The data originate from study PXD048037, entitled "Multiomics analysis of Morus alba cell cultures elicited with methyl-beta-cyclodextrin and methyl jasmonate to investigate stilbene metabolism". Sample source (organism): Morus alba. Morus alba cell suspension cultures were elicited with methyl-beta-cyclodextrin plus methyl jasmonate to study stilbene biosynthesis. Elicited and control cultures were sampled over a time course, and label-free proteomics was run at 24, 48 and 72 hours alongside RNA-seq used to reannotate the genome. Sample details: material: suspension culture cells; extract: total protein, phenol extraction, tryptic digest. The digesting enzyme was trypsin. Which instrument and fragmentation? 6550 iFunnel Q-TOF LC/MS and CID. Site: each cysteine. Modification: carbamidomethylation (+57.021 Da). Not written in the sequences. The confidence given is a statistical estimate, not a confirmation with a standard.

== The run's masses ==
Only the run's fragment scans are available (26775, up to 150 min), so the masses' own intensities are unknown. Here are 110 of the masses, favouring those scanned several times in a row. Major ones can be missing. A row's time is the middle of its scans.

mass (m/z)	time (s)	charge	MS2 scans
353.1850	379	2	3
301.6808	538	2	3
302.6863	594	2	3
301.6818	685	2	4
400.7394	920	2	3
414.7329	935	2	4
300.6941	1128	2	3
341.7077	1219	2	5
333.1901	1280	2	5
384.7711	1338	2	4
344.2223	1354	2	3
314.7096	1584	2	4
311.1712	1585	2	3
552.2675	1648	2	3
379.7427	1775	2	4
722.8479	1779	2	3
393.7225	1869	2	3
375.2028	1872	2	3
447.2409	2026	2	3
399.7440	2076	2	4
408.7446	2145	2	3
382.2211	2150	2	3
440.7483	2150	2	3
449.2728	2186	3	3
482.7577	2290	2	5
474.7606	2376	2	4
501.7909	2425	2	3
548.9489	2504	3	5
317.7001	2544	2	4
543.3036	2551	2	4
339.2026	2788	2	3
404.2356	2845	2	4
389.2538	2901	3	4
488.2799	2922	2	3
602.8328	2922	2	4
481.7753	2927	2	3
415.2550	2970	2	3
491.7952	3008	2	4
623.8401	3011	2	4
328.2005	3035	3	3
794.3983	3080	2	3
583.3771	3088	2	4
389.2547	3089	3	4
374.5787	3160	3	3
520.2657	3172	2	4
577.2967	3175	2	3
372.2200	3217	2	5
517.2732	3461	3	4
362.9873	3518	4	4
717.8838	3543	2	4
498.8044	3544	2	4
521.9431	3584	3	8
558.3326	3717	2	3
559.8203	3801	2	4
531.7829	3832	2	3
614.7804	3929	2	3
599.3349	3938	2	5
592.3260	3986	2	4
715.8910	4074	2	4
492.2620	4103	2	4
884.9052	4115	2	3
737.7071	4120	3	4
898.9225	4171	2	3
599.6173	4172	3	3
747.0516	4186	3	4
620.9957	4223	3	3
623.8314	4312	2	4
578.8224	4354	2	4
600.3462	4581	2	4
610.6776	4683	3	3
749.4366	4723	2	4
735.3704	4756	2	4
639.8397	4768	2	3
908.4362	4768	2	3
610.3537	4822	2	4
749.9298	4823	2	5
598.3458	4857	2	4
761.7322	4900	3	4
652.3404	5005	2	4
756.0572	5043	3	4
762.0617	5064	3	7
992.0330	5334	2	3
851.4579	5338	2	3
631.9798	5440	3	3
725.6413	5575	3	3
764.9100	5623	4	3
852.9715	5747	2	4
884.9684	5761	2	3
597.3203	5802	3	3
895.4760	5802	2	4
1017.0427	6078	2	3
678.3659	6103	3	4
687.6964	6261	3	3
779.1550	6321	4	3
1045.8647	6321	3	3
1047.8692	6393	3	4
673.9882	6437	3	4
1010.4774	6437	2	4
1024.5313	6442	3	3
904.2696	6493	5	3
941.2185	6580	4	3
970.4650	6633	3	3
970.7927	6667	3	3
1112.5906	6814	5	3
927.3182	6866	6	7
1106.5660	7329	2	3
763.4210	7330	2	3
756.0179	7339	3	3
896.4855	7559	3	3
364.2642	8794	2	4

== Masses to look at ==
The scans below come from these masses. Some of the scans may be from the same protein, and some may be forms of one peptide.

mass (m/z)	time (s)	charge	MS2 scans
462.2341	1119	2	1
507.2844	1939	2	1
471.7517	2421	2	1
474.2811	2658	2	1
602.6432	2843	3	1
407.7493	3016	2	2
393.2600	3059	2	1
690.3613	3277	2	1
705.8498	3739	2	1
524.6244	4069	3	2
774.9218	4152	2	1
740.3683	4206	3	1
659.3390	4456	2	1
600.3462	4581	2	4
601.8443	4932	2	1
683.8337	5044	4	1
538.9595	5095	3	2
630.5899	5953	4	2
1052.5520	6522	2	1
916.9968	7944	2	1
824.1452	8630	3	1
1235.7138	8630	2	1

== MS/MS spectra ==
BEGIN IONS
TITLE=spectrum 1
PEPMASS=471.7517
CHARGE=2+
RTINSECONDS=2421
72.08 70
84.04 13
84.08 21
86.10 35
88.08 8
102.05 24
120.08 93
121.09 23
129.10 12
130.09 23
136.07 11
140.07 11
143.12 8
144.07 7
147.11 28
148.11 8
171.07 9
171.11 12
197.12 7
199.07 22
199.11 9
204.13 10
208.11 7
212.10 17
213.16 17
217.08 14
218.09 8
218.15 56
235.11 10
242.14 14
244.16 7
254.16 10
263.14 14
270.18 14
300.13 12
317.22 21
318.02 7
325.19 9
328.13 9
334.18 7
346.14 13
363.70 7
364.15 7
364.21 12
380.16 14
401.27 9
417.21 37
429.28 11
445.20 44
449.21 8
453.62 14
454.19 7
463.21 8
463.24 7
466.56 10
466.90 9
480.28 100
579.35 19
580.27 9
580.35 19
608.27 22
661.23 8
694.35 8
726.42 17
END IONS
Ion assignments:
72.08  imm. V
84.04  imm. E-H2O
102.05  a1
120.08  imm. F
129.10  y1-H2O
130.09  y1-NH3
136.07  imm. Y
147.11  y1
199.07  b2-H2O
217.08  b2
218.15  y2
235.11  int SF
263.14  int VY
317.22  y3
334.18  int SFV
346.14  b3-H2O
364.15  b3
445.20  b4-H2O
463.21  b4
463.24  precursor-NH3^2
480.28  y4
579.35  y5
608.27  b5-H2O
726.42  y6
Best candidate: ESFVYVAK
Reliability: 99%
From: 14-3-3-like protein D (L484_004812, W9RKB8, Morus notabilis)

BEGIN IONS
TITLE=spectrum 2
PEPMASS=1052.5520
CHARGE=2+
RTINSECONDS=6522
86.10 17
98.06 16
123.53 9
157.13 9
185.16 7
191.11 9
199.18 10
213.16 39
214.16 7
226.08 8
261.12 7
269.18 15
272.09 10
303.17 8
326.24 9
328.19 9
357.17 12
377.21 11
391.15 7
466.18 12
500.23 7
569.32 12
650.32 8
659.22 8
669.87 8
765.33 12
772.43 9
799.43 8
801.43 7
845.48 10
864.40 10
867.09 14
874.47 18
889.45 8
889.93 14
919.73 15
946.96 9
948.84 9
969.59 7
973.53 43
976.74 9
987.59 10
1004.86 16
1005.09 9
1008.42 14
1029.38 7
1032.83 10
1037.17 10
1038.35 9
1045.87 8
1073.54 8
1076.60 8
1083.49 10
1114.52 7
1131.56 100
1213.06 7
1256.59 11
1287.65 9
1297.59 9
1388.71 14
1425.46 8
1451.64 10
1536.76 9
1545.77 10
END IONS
Ion assignments:
86.10  imm. L/I
185.16  a2
213.16  b2
326.24  b3
328.19  int VDL
357.17  int LQD
466.18  y3
569.32  b5
650.32  y5
765.33  y6
799.43  b7-H2O
864.40  y7
874.47  b8
889.93  y16^2
973.53  b9
1114.52  y10-NH3
1131.56  y10
1287.65  y12
1388.71  y13
Best candidate: VLLQDFTGVPAVVDLACMR
Reliability: 99%
From: Aconitate hydratase (L484_001993, W9RLC6, Morus notabilis)

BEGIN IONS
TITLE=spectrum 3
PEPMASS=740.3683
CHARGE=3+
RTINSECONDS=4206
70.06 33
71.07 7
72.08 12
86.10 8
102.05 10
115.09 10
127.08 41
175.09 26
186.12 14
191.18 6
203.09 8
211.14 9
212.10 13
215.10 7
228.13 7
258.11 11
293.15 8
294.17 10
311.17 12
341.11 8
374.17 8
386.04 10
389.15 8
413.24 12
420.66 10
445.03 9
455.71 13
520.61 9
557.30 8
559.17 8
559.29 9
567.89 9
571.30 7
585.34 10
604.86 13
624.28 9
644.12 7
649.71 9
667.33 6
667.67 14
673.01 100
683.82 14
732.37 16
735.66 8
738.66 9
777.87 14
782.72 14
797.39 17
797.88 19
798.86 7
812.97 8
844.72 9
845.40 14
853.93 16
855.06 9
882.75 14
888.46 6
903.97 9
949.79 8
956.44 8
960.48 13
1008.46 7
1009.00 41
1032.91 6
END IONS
Ion assignments:
70.06  imm. P
71.07  imm. P M+1
72.08  imm. V
86.10  imm. L/I
175.09  a2
203.09  b2
293.15  y2-NH3
311.17  int PNV
455.71  y9^2
673.01  y19^3
732.37  b14-NH3^2
797.39  y15^2
853.93  y16^2
960.48  y18^2
1009.00  y19^2
Best candidate: AMPNVLMLRPADGNETAGAYK
Reliability: 90%
From: transketolase (L484_025582, W9RGS5, Morus notabilis)

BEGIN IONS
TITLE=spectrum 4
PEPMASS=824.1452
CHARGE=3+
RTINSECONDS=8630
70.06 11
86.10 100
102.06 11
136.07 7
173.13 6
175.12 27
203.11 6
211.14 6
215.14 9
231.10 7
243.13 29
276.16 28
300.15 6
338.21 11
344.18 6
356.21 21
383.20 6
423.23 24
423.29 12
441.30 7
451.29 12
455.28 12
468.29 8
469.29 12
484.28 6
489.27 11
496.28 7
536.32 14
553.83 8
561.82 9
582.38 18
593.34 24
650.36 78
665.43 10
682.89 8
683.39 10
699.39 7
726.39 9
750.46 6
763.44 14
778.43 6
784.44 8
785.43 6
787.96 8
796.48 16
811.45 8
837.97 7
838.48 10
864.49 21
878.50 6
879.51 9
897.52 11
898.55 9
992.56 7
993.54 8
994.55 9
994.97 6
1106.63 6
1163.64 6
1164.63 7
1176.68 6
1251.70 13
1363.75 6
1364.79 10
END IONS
Ion assignments:
70.06  imm. P
86.10  imm. L/I
102.06  a1
175.12  y1
215.14  a2
243.13  b2
276.16  y2
338.21  b3-H2O
344.18  int IET
356.21  b3
423.23  y3
451.29  b4-H2O
455.28  int LLLD
469.29  b4
536.32  y4
582.38  b5
593.34  y5
650.36  y6
763.44  y7
778.43  y15-H2O^2
796.48  b7
837.97  y16^2
838.48  y16^2 M+1
864.49  y8
878.50  y17-H2O^2
879.51  b8-H2O
897.52  b8
992.56  y19-H2O^2
993.54  y9
994.55  y9 M+1
1106.63  y10
1163.64  y11
1176.68  b11-H2O
1363.75  y13
1364.79  b13
Best candidate: ELLLLDVTPLSLGIETLGGIFTR
Reliability: 99%
From: Heat shock 70 kDa protein, mitochondrial (L484_014800, W9SKK5, Morus notabilis)

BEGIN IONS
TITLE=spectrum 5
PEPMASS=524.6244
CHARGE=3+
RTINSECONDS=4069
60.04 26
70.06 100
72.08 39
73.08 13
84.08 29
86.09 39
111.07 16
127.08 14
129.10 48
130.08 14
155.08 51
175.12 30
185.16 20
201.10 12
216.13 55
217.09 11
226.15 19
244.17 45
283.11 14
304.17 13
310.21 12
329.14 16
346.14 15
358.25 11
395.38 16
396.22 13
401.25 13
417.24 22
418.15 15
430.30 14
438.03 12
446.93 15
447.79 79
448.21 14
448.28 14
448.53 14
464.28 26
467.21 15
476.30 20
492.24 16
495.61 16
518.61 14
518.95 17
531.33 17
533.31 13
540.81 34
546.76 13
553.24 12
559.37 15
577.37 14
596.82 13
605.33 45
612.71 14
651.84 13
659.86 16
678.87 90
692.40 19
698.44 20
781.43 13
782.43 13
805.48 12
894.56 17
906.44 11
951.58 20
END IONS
Ion assignments:
60.04  a1
72.08  imm. V
86.09  imm. L/I
175.12  y1
216.13  b2
304.17  y2
396.22  b7^2
417.24  y3
492.24  b4
518.95  precursor-NH3^3
540.81  y9^2
596.82  y10-NH3^2
605.33  y10^2
678.87  y11^2
781.43  y6
Best candidate: SKFESLVNHLIER
Reliability: 99%
From: Heat shock 70 kDa protein, mitochondrial (L484_014800, W9SKK5, Morus notabilis)

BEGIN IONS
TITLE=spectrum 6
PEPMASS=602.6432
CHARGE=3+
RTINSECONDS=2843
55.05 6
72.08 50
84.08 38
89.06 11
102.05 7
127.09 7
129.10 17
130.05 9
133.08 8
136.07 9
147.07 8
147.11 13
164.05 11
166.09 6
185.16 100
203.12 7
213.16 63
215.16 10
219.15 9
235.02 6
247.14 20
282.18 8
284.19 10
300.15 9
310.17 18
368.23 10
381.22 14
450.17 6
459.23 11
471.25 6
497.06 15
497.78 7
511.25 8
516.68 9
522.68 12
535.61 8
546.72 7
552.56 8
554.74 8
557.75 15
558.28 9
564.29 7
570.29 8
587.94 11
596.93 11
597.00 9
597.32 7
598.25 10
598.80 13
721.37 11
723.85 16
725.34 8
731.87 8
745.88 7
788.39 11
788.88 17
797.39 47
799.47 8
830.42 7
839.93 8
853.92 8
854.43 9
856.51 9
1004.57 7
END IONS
Ion assignments:
72.08  imm. V
84.08  imm. K-NH3
102.05  imm. E
129.10  y1-H2O
136.07  imm. Y
147.11  y1
185.16  a2
213.16  b2
310.17  y2
381.22  y3
598.80  b11^2
731.87  y14^2
788.39  y15-H2O^2
788.88  y15-NH3^2
797.39  y15^2
830.42  b16^2
853.92  y16^2
854.43  y16^2 M+1
Best candidate: VLMLRPADGNETAGAYK
Reliability: 75%
From: transketolase (L484_025582, W9RGS5, Morus notabilis), if the peptide is right

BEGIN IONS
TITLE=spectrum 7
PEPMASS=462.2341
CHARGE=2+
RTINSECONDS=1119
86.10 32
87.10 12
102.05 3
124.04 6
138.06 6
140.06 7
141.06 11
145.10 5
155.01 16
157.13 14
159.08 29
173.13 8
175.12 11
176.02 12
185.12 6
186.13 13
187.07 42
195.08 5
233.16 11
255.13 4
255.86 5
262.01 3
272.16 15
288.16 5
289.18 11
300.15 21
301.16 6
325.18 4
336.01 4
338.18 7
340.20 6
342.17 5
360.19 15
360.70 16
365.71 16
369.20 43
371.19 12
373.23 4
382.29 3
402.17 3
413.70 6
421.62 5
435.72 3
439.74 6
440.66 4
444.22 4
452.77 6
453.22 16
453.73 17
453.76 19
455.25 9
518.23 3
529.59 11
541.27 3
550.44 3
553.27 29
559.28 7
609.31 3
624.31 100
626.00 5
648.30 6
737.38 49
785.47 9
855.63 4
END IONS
Ion assignments:
86.10  imm. L/I
102.05  imm. E
157.13  int LA-CO
159.08  a2
175.12  y1
185.12  int LA
187.07  b2
272.16  a3
300.15  b3
338.18  y2
360.19  y6-H2O^2
369.20  y6^2
371.19  b4
453.22  precursor-H2O^2
553.27  y4
624.31  y5
737.38  y6
Best candidate: GELASQYR
Reliability: 95%
From: Formate dehydrogenase, mitochondrial (L484_008428, W9SX88, Morus notabilis)

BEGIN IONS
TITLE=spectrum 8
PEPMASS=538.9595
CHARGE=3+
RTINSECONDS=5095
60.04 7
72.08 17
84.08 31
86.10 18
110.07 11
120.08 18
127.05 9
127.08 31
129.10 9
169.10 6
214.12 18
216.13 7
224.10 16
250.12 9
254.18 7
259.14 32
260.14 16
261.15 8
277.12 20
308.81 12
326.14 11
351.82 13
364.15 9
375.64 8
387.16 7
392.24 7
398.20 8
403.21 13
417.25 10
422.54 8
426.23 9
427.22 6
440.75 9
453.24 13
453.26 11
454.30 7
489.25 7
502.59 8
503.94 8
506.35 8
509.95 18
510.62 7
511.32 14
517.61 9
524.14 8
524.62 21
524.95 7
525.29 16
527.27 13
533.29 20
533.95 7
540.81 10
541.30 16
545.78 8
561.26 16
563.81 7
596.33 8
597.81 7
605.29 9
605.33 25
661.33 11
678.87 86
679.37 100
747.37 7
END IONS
Ion assignments:
72.08  imm. V
86.10  imm. L/I
110.07  imm. H
120.08  imm. F
259.14  b2
364.15  int FES
417.25  y3
440.75  y7^2
509.95  y12^3
540.81  y9^2
596.33  y10-H2O^2
605.33  y10^2
678.87  y11^2
679.37  y11^2 M+1
Best candidate: SK(+43.01)FESLVNHLIER
Reliability: 30%
From: Heat shock 70 kDa protein, mitochondrial (L484_014800, W9SKK5, Morus notabilis), if the peptide is right

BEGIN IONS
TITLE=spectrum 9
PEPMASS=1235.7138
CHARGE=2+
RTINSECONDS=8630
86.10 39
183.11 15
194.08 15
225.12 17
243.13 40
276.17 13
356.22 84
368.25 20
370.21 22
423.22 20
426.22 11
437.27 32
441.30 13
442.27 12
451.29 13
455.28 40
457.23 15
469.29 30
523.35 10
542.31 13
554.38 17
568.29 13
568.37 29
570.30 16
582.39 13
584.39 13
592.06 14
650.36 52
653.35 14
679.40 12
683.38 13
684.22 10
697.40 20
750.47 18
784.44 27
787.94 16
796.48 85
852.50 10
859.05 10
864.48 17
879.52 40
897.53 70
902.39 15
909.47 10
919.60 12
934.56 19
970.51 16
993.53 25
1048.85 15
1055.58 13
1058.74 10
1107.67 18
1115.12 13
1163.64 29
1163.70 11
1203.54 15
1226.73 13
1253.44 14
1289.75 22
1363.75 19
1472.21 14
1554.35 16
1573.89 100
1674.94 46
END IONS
The same neutral mass as scan 4, at another charge and at about the same time. The peaks in common include scan 4's b5, b7, b8, y2, y6, y9, y11 and y13.
Ion assignments:
86.10  imm. L/I
225.12  b2-H2O
243.13  b2
276.17  y2
356.22  b3
451.29  b4-H2O
455.28  int LLLD
469.29  b4
582.39  b5
650.36  y6
679.40  b6-H2O
697.40  b6
796.48  b7
879.52  b8-H2O
897.53  b8
993.53  y9
1107.67  b10
1163.64  y11
1226.73  precursor-H2O^2
1289.75  b12-H2O
1363.75  y13
1573.89  y15
1674.94  y16
Best candidate: ELLLLDVTPLSLGIETLGGIFTR
Reliability: 99%
From: Heat shock 70 kDa protein, mitochondrial (L484_014800, W9SKK5, Morus notabilis)

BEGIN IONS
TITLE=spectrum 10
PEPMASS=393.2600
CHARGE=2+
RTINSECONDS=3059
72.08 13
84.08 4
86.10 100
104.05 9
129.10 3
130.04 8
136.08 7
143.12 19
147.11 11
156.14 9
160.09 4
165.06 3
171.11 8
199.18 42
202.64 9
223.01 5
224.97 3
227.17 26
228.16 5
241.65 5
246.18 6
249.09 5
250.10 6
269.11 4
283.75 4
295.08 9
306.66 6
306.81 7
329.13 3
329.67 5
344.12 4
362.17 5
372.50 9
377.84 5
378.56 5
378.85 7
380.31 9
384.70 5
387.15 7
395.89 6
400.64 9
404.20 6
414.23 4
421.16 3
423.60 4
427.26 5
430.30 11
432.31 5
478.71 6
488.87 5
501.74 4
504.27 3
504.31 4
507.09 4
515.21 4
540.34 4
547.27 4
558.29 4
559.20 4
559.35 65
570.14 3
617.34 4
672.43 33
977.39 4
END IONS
Ion assignments:
72.08  imm. V
84.08  imm. K-NH3
86.10  imm. L/I
129.10  y1-H2O
147.11  y1
199.18  a2
227.17  b2
246.18  y2
427.26  int LELA
430.30  y4
540.34  b5
559.35  y5
672.43  y6
Best candidate: ILELAVK
Reliability: 90%
From: Chaperonin CPN60-like 2 (L484_005105, W9SI39, Morus notabilis)

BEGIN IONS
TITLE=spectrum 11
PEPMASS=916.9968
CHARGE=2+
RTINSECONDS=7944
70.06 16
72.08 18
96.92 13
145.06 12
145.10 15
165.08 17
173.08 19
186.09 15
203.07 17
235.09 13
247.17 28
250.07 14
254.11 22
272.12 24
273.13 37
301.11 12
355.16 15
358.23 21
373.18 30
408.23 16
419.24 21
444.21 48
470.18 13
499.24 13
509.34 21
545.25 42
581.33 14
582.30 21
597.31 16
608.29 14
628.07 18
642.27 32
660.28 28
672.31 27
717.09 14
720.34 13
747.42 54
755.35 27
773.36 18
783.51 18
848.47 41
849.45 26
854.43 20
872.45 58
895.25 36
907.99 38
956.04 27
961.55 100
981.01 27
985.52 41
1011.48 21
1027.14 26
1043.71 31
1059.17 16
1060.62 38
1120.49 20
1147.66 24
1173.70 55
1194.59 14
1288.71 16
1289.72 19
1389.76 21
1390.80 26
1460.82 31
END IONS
Ion assignments:
72.08  imm. V
254.11  b3-H2O
272.12  b3
355.16  b4-H2O
419.24  y3
444.21  b5
545.25  b6
642.27  b7-H2O
660.28  b7
747.42  y6
755.35  b8-H2O
773.36  b8
848.47  y7
854.43  b9-H2O
872.45  b9
907.99  precursor-H2O^2
961.55  y8
985.52  b10
1060.62  y9
1173.70  y10
1288.71  y11
1389.76  y12
1460.82  y13
Best candidate: DGVTATDLVLTVTQMLR
Reliability: 99%
From: Aconitate hydratase (L484_001993, W9RLC6, Morus notabilis) (or a close relative)

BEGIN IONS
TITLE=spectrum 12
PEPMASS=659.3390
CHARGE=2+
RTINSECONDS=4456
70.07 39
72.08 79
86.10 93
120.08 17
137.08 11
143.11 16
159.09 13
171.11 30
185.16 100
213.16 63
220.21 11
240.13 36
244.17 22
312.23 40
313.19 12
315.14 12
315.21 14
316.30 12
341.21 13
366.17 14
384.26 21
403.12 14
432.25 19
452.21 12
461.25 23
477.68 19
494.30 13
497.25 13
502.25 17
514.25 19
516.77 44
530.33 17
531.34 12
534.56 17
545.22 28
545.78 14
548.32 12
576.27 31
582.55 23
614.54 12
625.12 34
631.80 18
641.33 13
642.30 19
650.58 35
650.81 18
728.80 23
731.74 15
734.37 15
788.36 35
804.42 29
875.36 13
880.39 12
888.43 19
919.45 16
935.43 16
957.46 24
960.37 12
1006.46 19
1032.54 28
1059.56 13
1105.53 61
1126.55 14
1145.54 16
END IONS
Ion assignments:
70.07  imm. P
72.08  imm. V
86.10  imm. L/I
159.09  imm. W
171.11  int VA
185.16  a2
213.16  b2
312.23  b3
315.14  int GAW
461.25  y4
530.33  b5
576.27  y5
788.36  y7
935.43  y8
1006.46  y9
1105.53  y10
Best candidate: IVVAFPDDGAWK
Reliability: 65%
From: ribose-phosphate diphosphokinase (L484_021391, W9RT02, Morus notabilis), if the peptide is right

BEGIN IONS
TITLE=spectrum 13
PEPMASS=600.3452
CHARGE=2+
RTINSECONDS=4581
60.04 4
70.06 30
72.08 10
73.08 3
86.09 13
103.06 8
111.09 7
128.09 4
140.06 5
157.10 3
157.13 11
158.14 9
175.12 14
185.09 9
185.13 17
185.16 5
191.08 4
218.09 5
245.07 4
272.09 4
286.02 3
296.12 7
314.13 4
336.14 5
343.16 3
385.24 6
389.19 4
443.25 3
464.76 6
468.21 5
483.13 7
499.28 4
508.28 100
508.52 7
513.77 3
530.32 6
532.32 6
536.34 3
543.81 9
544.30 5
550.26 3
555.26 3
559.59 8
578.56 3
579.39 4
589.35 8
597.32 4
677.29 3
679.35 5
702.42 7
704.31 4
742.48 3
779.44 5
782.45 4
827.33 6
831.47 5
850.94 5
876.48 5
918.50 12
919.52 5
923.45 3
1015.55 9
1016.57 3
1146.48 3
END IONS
Ion assignments:
70.06  imm. P
86.09  imm. L/I
157.13  a2
175.12  y1
185.13  b2
499.28  y9-H2O^2
508.28  y9^2
532.32  y4
543.81  y10^2
589.35  y5
597.32  int PSELGI
702.42  y6
831.47  y7
918.50  y8
1015.55  y9
Best candidate: IAPSELGILMR
Reliability: 99%
From: Putative calcium-binding protein CML13 (L484_023229, W9RYP5, Morus notabilis)

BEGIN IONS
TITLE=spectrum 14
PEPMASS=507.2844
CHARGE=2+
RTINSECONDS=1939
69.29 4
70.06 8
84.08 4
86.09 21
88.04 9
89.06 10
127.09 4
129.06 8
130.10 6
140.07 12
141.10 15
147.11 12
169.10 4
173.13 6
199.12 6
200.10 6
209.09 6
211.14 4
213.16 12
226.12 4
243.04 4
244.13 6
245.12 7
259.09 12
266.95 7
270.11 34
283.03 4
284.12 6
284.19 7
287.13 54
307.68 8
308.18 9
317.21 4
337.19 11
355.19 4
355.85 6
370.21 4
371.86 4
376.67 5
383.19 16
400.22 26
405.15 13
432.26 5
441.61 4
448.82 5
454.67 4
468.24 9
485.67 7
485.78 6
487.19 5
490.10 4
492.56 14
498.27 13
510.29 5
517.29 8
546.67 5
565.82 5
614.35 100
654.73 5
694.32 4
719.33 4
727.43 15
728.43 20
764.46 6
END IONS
Ion assignments:
70.06  imm. P
84.08  imm. K-NH3
86.09  imm. L/I
88.04  a1
147.11  y1
270.11  b2-NH3
287.13  b2
307.68  y6^2
317.21  y3
383.19  b3-NH3
400.22  b3
468.24  int PAEVA
498.27  precursor-H2O^2
517.29  y5
614.35  y6
727.43  y7
Best candidate: DK(+43.01)IPAEVAK
Reliability: 90%
From: Heat shock 70 kDa protein, mitochondrial (L484_014800, W9SKK5, Morus notabilis)

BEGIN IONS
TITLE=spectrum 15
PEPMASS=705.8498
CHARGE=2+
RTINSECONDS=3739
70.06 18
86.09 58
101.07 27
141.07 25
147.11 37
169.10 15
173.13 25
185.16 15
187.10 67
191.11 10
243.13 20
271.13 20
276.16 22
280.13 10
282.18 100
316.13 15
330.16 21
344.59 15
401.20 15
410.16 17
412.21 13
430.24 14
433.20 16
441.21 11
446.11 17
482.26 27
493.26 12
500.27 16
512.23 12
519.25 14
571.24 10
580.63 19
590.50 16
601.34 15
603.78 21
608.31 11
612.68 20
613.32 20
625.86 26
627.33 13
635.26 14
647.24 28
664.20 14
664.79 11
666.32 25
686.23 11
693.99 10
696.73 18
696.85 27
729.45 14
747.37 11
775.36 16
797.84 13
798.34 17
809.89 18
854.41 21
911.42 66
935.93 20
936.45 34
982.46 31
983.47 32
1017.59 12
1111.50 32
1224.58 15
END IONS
Ion assignments:
86.09  imm. L/I
147.11  y1
169.10  b2-H2O
187.10  b2
243.13  int IE
282.18  b3-H2O
330.16  int SIE
401.20  int SIEA
482.26  b5-H2O
500.27  b5
519.25  y4
603.78  y11-H2O^2
666.32  y5
696.85  precursor-H2O^2
854.41  y7
911.42  y8
982.46  y9
983.47  y9 M+1
1111.50  y10
1224.58  y11
Best candidate: VSIEAGSTFGWEK
Reliability: 99%
From: transketolase (L484_025582, W9RGS5, Morus notabilis)

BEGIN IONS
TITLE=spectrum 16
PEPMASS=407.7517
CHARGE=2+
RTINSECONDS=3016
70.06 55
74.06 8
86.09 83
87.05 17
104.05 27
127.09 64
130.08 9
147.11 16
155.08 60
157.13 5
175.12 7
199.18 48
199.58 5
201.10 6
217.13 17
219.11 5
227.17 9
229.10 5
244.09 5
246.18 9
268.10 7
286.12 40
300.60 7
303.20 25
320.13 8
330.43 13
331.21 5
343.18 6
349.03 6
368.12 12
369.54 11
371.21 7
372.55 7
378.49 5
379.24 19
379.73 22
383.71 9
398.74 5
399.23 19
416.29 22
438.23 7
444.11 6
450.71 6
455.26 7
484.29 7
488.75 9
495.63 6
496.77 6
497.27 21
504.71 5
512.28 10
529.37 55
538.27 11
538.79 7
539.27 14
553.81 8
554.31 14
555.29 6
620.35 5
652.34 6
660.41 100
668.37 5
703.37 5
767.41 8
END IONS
Ion assignments:
70.06  imm. P
86.09  imm. L/I
104.05  imm. M
127.09  a2
130.08  y1-NH3
147.11  y1
155.08  b2
199.18  int LL-CO
227.17  int LL
229.10  int PM
246.18  y2
286.12  b3
303.20  y3
379.24  y7^2
398.74  precursor-H2O^2
399.23  precursor-NH3^2
416.29  y4
484.29  a5
512.28  b5
529.37  y5
660.41  y6
668.37  b7
Best candidate: GPMLLGVK
Reliability: 90%
From: Aconitate hydratase (L484_001993, W9RLC6, Morus notabilis)

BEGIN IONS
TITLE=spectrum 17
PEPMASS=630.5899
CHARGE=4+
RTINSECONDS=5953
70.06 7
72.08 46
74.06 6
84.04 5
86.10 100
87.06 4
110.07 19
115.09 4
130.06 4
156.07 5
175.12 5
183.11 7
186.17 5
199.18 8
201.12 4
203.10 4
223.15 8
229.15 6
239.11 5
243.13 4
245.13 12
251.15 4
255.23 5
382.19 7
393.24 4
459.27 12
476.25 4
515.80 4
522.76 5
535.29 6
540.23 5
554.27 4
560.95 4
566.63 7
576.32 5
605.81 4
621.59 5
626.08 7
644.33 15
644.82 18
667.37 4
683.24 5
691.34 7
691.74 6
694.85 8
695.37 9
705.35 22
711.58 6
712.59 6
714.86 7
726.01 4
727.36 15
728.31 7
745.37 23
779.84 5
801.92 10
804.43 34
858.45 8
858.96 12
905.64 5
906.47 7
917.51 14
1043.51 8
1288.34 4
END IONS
Ion assignments:
70.06  imm. P
72.08  imm. V
74.06  imm. T
84.04  imm. E-H2O
86.10  imm. L/I
110.07  imm. H
175.12  y1
201.12  int VT
203.10  int TT
223.15  a2
245.13  int PF
251.15  b2
382.19  int PFH
459.27  b8^2
476.25  y4
515.80  b9^2
576.32  b5
626.08  precursor-H2O^4
644.33  y11^2
667.37  int PDLEVL
694.85  y12^2
705.35  b6
745.37  y13^2
801.92  y14^2
804.43  b7
858.45  y15^2
858.96  y15^2 M+1
906.47  y8
917.51  b8
1043.51  y9
Best candidate: HIPDLEVLITTPFHPAYVTAER
Reliability: 99%
From: Formate dehydrogenase, mitochondrial (L484_008428, W9SX88, Morus notabilis)

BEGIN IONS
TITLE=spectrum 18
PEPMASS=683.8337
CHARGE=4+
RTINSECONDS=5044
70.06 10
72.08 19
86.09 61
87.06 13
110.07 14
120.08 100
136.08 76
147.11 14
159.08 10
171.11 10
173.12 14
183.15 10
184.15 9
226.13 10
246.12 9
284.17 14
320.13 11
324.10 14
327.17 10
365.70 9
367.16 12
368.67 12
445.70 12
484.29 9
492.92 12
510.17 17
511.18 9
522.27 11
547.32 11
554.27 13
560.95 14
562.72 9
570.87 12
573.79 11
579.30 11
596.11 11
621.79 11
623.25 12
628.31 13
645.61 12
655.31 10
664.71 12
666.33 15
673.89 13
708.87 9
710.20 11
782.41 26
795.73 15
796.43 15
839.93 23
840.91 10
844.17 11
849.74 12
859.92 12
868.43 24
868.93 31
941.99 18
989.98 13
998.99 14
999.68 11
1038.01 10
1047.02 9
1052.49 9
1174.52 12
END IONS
Ion assignments:
70.06  imm. P
86.09  imm. L/I
87.06  imm. N
110.07  imm. H
120.08  imm. F
136.08  imm. Y
147.11  y1
159.08  a2
284.17  y2
484.29  y4
492.92  y14^3
510.17  b4
579.30  y17^3
623.25  b5
628.31  y18^3
666.33  y19^3
782.41  y15^2
796.43  y8
839.93  y16^2
859.92  y17-NH3^2
868.43  y17^2
941.99  y18^2
989.98  y19-H2O^2
998.99  y19^2
1047.02  y20-NH3^2
1052.49  b19-NH3^2
Best candidate: DAYCLLNFGDSITTDHISPAGSIHK
Reliability: 99%
From: Aconitate hydratase (L484_001993, W9RLC6, Morus notabilis)

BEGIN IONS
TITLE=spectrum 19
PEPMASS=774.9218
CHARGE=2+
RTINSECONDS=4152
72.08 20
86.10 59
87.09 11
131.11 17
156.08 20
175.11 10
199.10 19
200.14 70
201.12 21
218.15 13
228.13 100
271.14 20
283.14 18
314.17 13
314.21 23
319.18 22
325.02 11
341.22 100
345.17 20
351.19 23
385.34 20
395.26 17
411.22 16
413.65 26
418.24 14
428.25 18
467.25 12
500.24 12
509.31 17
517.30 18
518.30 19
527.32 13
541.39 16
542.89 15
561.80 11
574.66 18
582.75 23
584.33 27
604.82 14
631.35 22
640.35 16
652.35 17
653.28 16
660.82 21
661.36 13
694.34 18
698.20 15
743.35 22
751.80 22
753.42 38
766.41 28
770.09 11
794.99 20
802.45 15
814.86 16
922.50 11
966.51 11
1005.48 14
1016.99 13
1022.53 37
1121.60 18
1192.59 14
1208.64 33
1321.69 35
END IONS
Ion assignments:
72.08  imm. V
86.10  imm. L/I
200.14  a2
228.13  b2
314.21  int LLS
319.18  y3
341.22  b3
411.22  b4-NH3
418.24  y4
428.25  b4
509.31  b5-H2O
517.30  y5
527.32  b5
584.33  b6
604.82  y11^2
631.35  y6
652.35  y12-H2O^2
661.36  y12^2
766.41  precursor-NH3^2
802.45  y7
1022.53  y9
1121.60  y10
1208.64  y11
Best candidate: NLLSVGYK(+43.01)NVVGSR
Reliability: 85%
From: 14-3-3-like protein D (L484_004812, W9RKB8, Morus notabilis)

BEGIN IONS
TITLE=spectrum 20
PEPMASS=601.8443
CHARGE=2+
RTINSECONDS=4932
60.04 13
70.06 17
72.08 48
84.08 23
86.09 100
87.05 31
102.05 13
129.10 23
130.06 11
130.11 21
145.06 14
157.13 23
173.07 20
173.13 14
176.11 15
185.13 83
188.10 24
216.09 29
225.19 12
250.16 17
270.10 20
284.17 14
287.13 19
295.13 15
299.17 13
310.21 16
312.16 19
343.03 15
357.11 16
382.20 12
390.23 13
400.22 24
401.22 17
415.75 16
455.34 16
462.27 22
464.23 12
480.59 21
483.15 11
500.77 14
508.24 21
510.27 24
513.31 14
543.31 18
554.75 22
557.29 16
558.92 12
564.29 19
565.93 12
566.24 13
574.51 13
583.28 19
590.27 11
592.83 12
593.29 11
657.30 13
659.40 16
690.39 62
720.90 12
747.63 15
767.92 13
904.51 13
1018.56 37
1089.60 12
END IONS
Ion assignments:
84.08  imm. K-NH3
86.09  imm. L/I
129.10  y1-H2O
157.13  a2
185.13  b2
299.17  b3
382.20  b4-H2O
400.22  b4
462.27  y4
500.77  y9-H2O^2
513.31  b5
690.39  y6
904.51  y8
1018.56  y9
1089.60  y10
Best candidate: IANTILDLMAK
Reliability: 99%
From: Protein SRG1 (L484_015629, W9QY27, Morus notabilis)

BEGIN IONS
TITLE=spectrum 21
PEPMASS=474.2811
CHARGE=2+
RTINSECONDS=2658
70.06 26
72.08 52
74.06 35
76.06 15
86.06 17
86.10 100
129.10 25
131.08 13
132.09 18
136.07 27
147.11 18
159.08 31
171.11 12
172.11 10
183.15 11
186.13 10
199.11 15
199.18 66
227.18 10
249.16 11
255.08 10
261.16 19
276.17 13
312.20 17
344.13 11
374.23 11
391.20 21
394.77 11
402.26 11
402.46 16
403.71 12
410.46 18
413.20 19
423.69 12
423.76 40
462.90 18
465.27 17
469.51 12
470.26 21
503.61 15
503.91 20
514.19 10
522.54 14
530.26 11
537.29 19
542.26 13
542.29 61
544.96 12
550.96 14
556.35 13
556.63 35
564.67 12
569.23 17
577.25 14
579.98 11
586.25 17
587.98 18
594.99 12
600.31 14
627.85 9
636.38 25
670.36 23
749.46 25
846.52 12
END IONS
Ion assignments:
70.06  imm. P
72.08  imm. V
86.10  imm. L/I
147.11  y1
171.11  a2
199.11  b2
261.16  y2
423.76  y7^2
465.27  precursor-H2O^2
537.29  y4
636.38  y5
749.46  y6
846.52  y7
Best candidate: TPIVYLNK
Reliability: 99%
From: Cysteine synthase (L484_012393, W9QLN4, Morus notabilis)

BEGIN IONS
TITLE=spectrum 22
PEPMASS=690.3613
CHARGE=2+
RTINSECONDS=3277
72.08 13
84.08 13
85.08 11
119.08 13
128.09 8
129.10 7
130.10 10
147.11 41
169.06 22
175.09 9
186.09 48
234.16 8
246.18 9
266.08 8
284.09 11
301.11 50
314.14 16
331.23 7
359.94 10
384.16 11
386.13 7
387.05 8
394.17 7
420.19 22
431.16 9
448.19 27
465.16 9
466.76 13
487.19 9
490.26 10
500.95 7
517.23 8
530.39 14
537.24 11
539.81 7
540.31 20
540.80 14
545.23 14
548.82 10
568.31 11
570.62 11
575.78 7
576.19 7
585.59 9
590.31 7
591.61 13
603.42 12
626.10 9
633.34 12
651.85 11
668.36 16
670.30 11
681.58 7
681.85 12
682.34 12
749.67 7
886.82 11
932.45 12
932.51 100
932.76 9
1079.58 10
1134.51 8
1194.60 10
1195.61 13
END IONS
Ion assignments:
72.08  imm. V
84.08  imm. K-NH3
129.10  y1-H2O
147.11  y1
169.06  b2-NH3
186.09  b2
246.18  y2
284.09  b3-NH3
301.11  b3
314.14  int AQN
420.19  a4
431.16  b4-NH3
448.19  b4
466.76  y8^2
545.23  b5
681.85  precursor-NH3^2
932.51  y8
1079.58  y9
1134.51  b10
1194.60  y10
1195.61  y10 M+1
Best candidate: GQDFPAQNYIVK
Reliability: 90%
From: Formate dehydrogenase, mitochondrial (L484_008428, W9SX88, Morus notabilis)

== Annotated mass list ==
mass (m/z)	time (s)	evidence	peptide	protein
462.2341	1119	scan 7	GELASQYR	Formate dehydrogenase, mitochondrial (W9SX88)
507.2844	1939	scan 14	DK(+43.01)IPAEVAK	Heat shock 70 kDa protein, mitochondrial (W9SKK5)
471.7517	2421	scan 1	ESFVYVAK	14-3-3-like protein D (W9RKB8)
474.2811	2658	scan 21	TPIVYLNK	Cysteine synthase (W9QLN4)
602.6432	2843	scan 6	VLMLRPADGNETAGAYK (uncertain)	transketolase (W9RGS5), if the peptide is right
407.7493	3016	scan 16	GPMLLGVK	Aconitate hydratase (W9RLC6)
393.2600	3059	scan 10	ILELAVK	Chaperonin CPN60-like 2 (W9SI39)
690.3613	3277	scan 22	GQDFPAQNYIVK	Formate dehydrogenase, mitochondrial (W9SX88)
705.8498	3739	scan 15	VSIEAGSTFGWEK	transketolase (W9RGS5)
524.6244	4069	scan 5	SKFESLVNHLIER	Heat shock 70 kDa protein, mitochondrial (W9SKK5)
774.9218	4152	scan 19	NLLSVGYK(+43.01)NVVGSR	14-3-3-like protein D (W9RKB8)
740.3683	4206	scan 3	AMPNVLMLRPADGNETAGAYK	transketolase (W9RGS5)
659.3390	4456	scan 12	IVVAFPDDGAWK (uncertain)	ribose-phosphate diphosphokinase (W9RT02), if the peptide is right
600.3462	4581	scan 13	IAPSELGILMR	Putative calcium-binding protein CML13 (W9RYP5)
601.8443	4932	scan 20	IANTILDLMAK	Protein SRG1 (W9QY27)
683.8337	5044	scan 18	DAYCLLNFGDSITTDHISPAGSIHK	Aconitate hydratase (W9RLC6)
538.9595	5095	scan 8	SK(+43.01)FESLVNHLIER (only a guess)	Heat shock 70 kDa protein, mitochondrial (W9SKK5), if the peptide is right
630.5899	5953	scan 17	HIPDLEVLITTPFHPAYVTAER	Formate dehydrogenase, mitochondrial (W9SX88)
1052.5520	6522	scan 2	VLLQDFTGVPAVVDLACMR	Aconitate hydratase (W9RLC6)
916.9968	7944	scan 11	DGVTATDLVLTVTQMLR	Aconitate hydratase (W9RLC6) (or a close relative)
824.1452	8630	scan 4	ELLLLDVTPLSLGIETLGGIFTR	Heat shock 70 kDa protein, mitochondrial (W9SKK5)
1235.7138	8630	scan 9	ELLLLDVTPLSLGIETLGGIFTR	Heat shock 70 kDa protein, mitochondrial (W9SKK5)

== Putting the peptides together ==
- Scans 1 and 19: 2 peptides of 14-3-3-like protein D (L484_004812, W9RKB8, Morus notabilis). These scans cover residues 6-13 and 44-57 of its 644 residues.
- Scans 2, 11, 16 and 18: 4 peptides of Aconitate hydratase (L484_001993, W9RLC6, Morus notabilis). These scans cover residues 149-167, 319-335, 708-732 and 831-838 of its 938 residues. 1 of the peptides could also come from a close relative.
- Scans 3 and 15: 2 peptides of transketolase (L484_025582, W9RGS5, Morus notabilis). These scans cover residues 567-587 and 692-704 of its 746 residues. Scan 6 may belong here too.
- Scans 4, 5, 9 and 14: 3 peptides of Heat shock 70 kDa protein, mitochondrial (L484_014800, W9SKK5, Morus notabilis). These scans cover residues 341-353, 426-448 and 593-601 of its 669 residues. Scan 8 may belong here too.
- Scans 7, 17 and 22: 3 peptides of Formate dehydrogenase, mitochondrial (L484_008428, W9SX88, Morus notabilis). These scans cover residues 91-112, 363-374 and 376-383 of its 383 residues.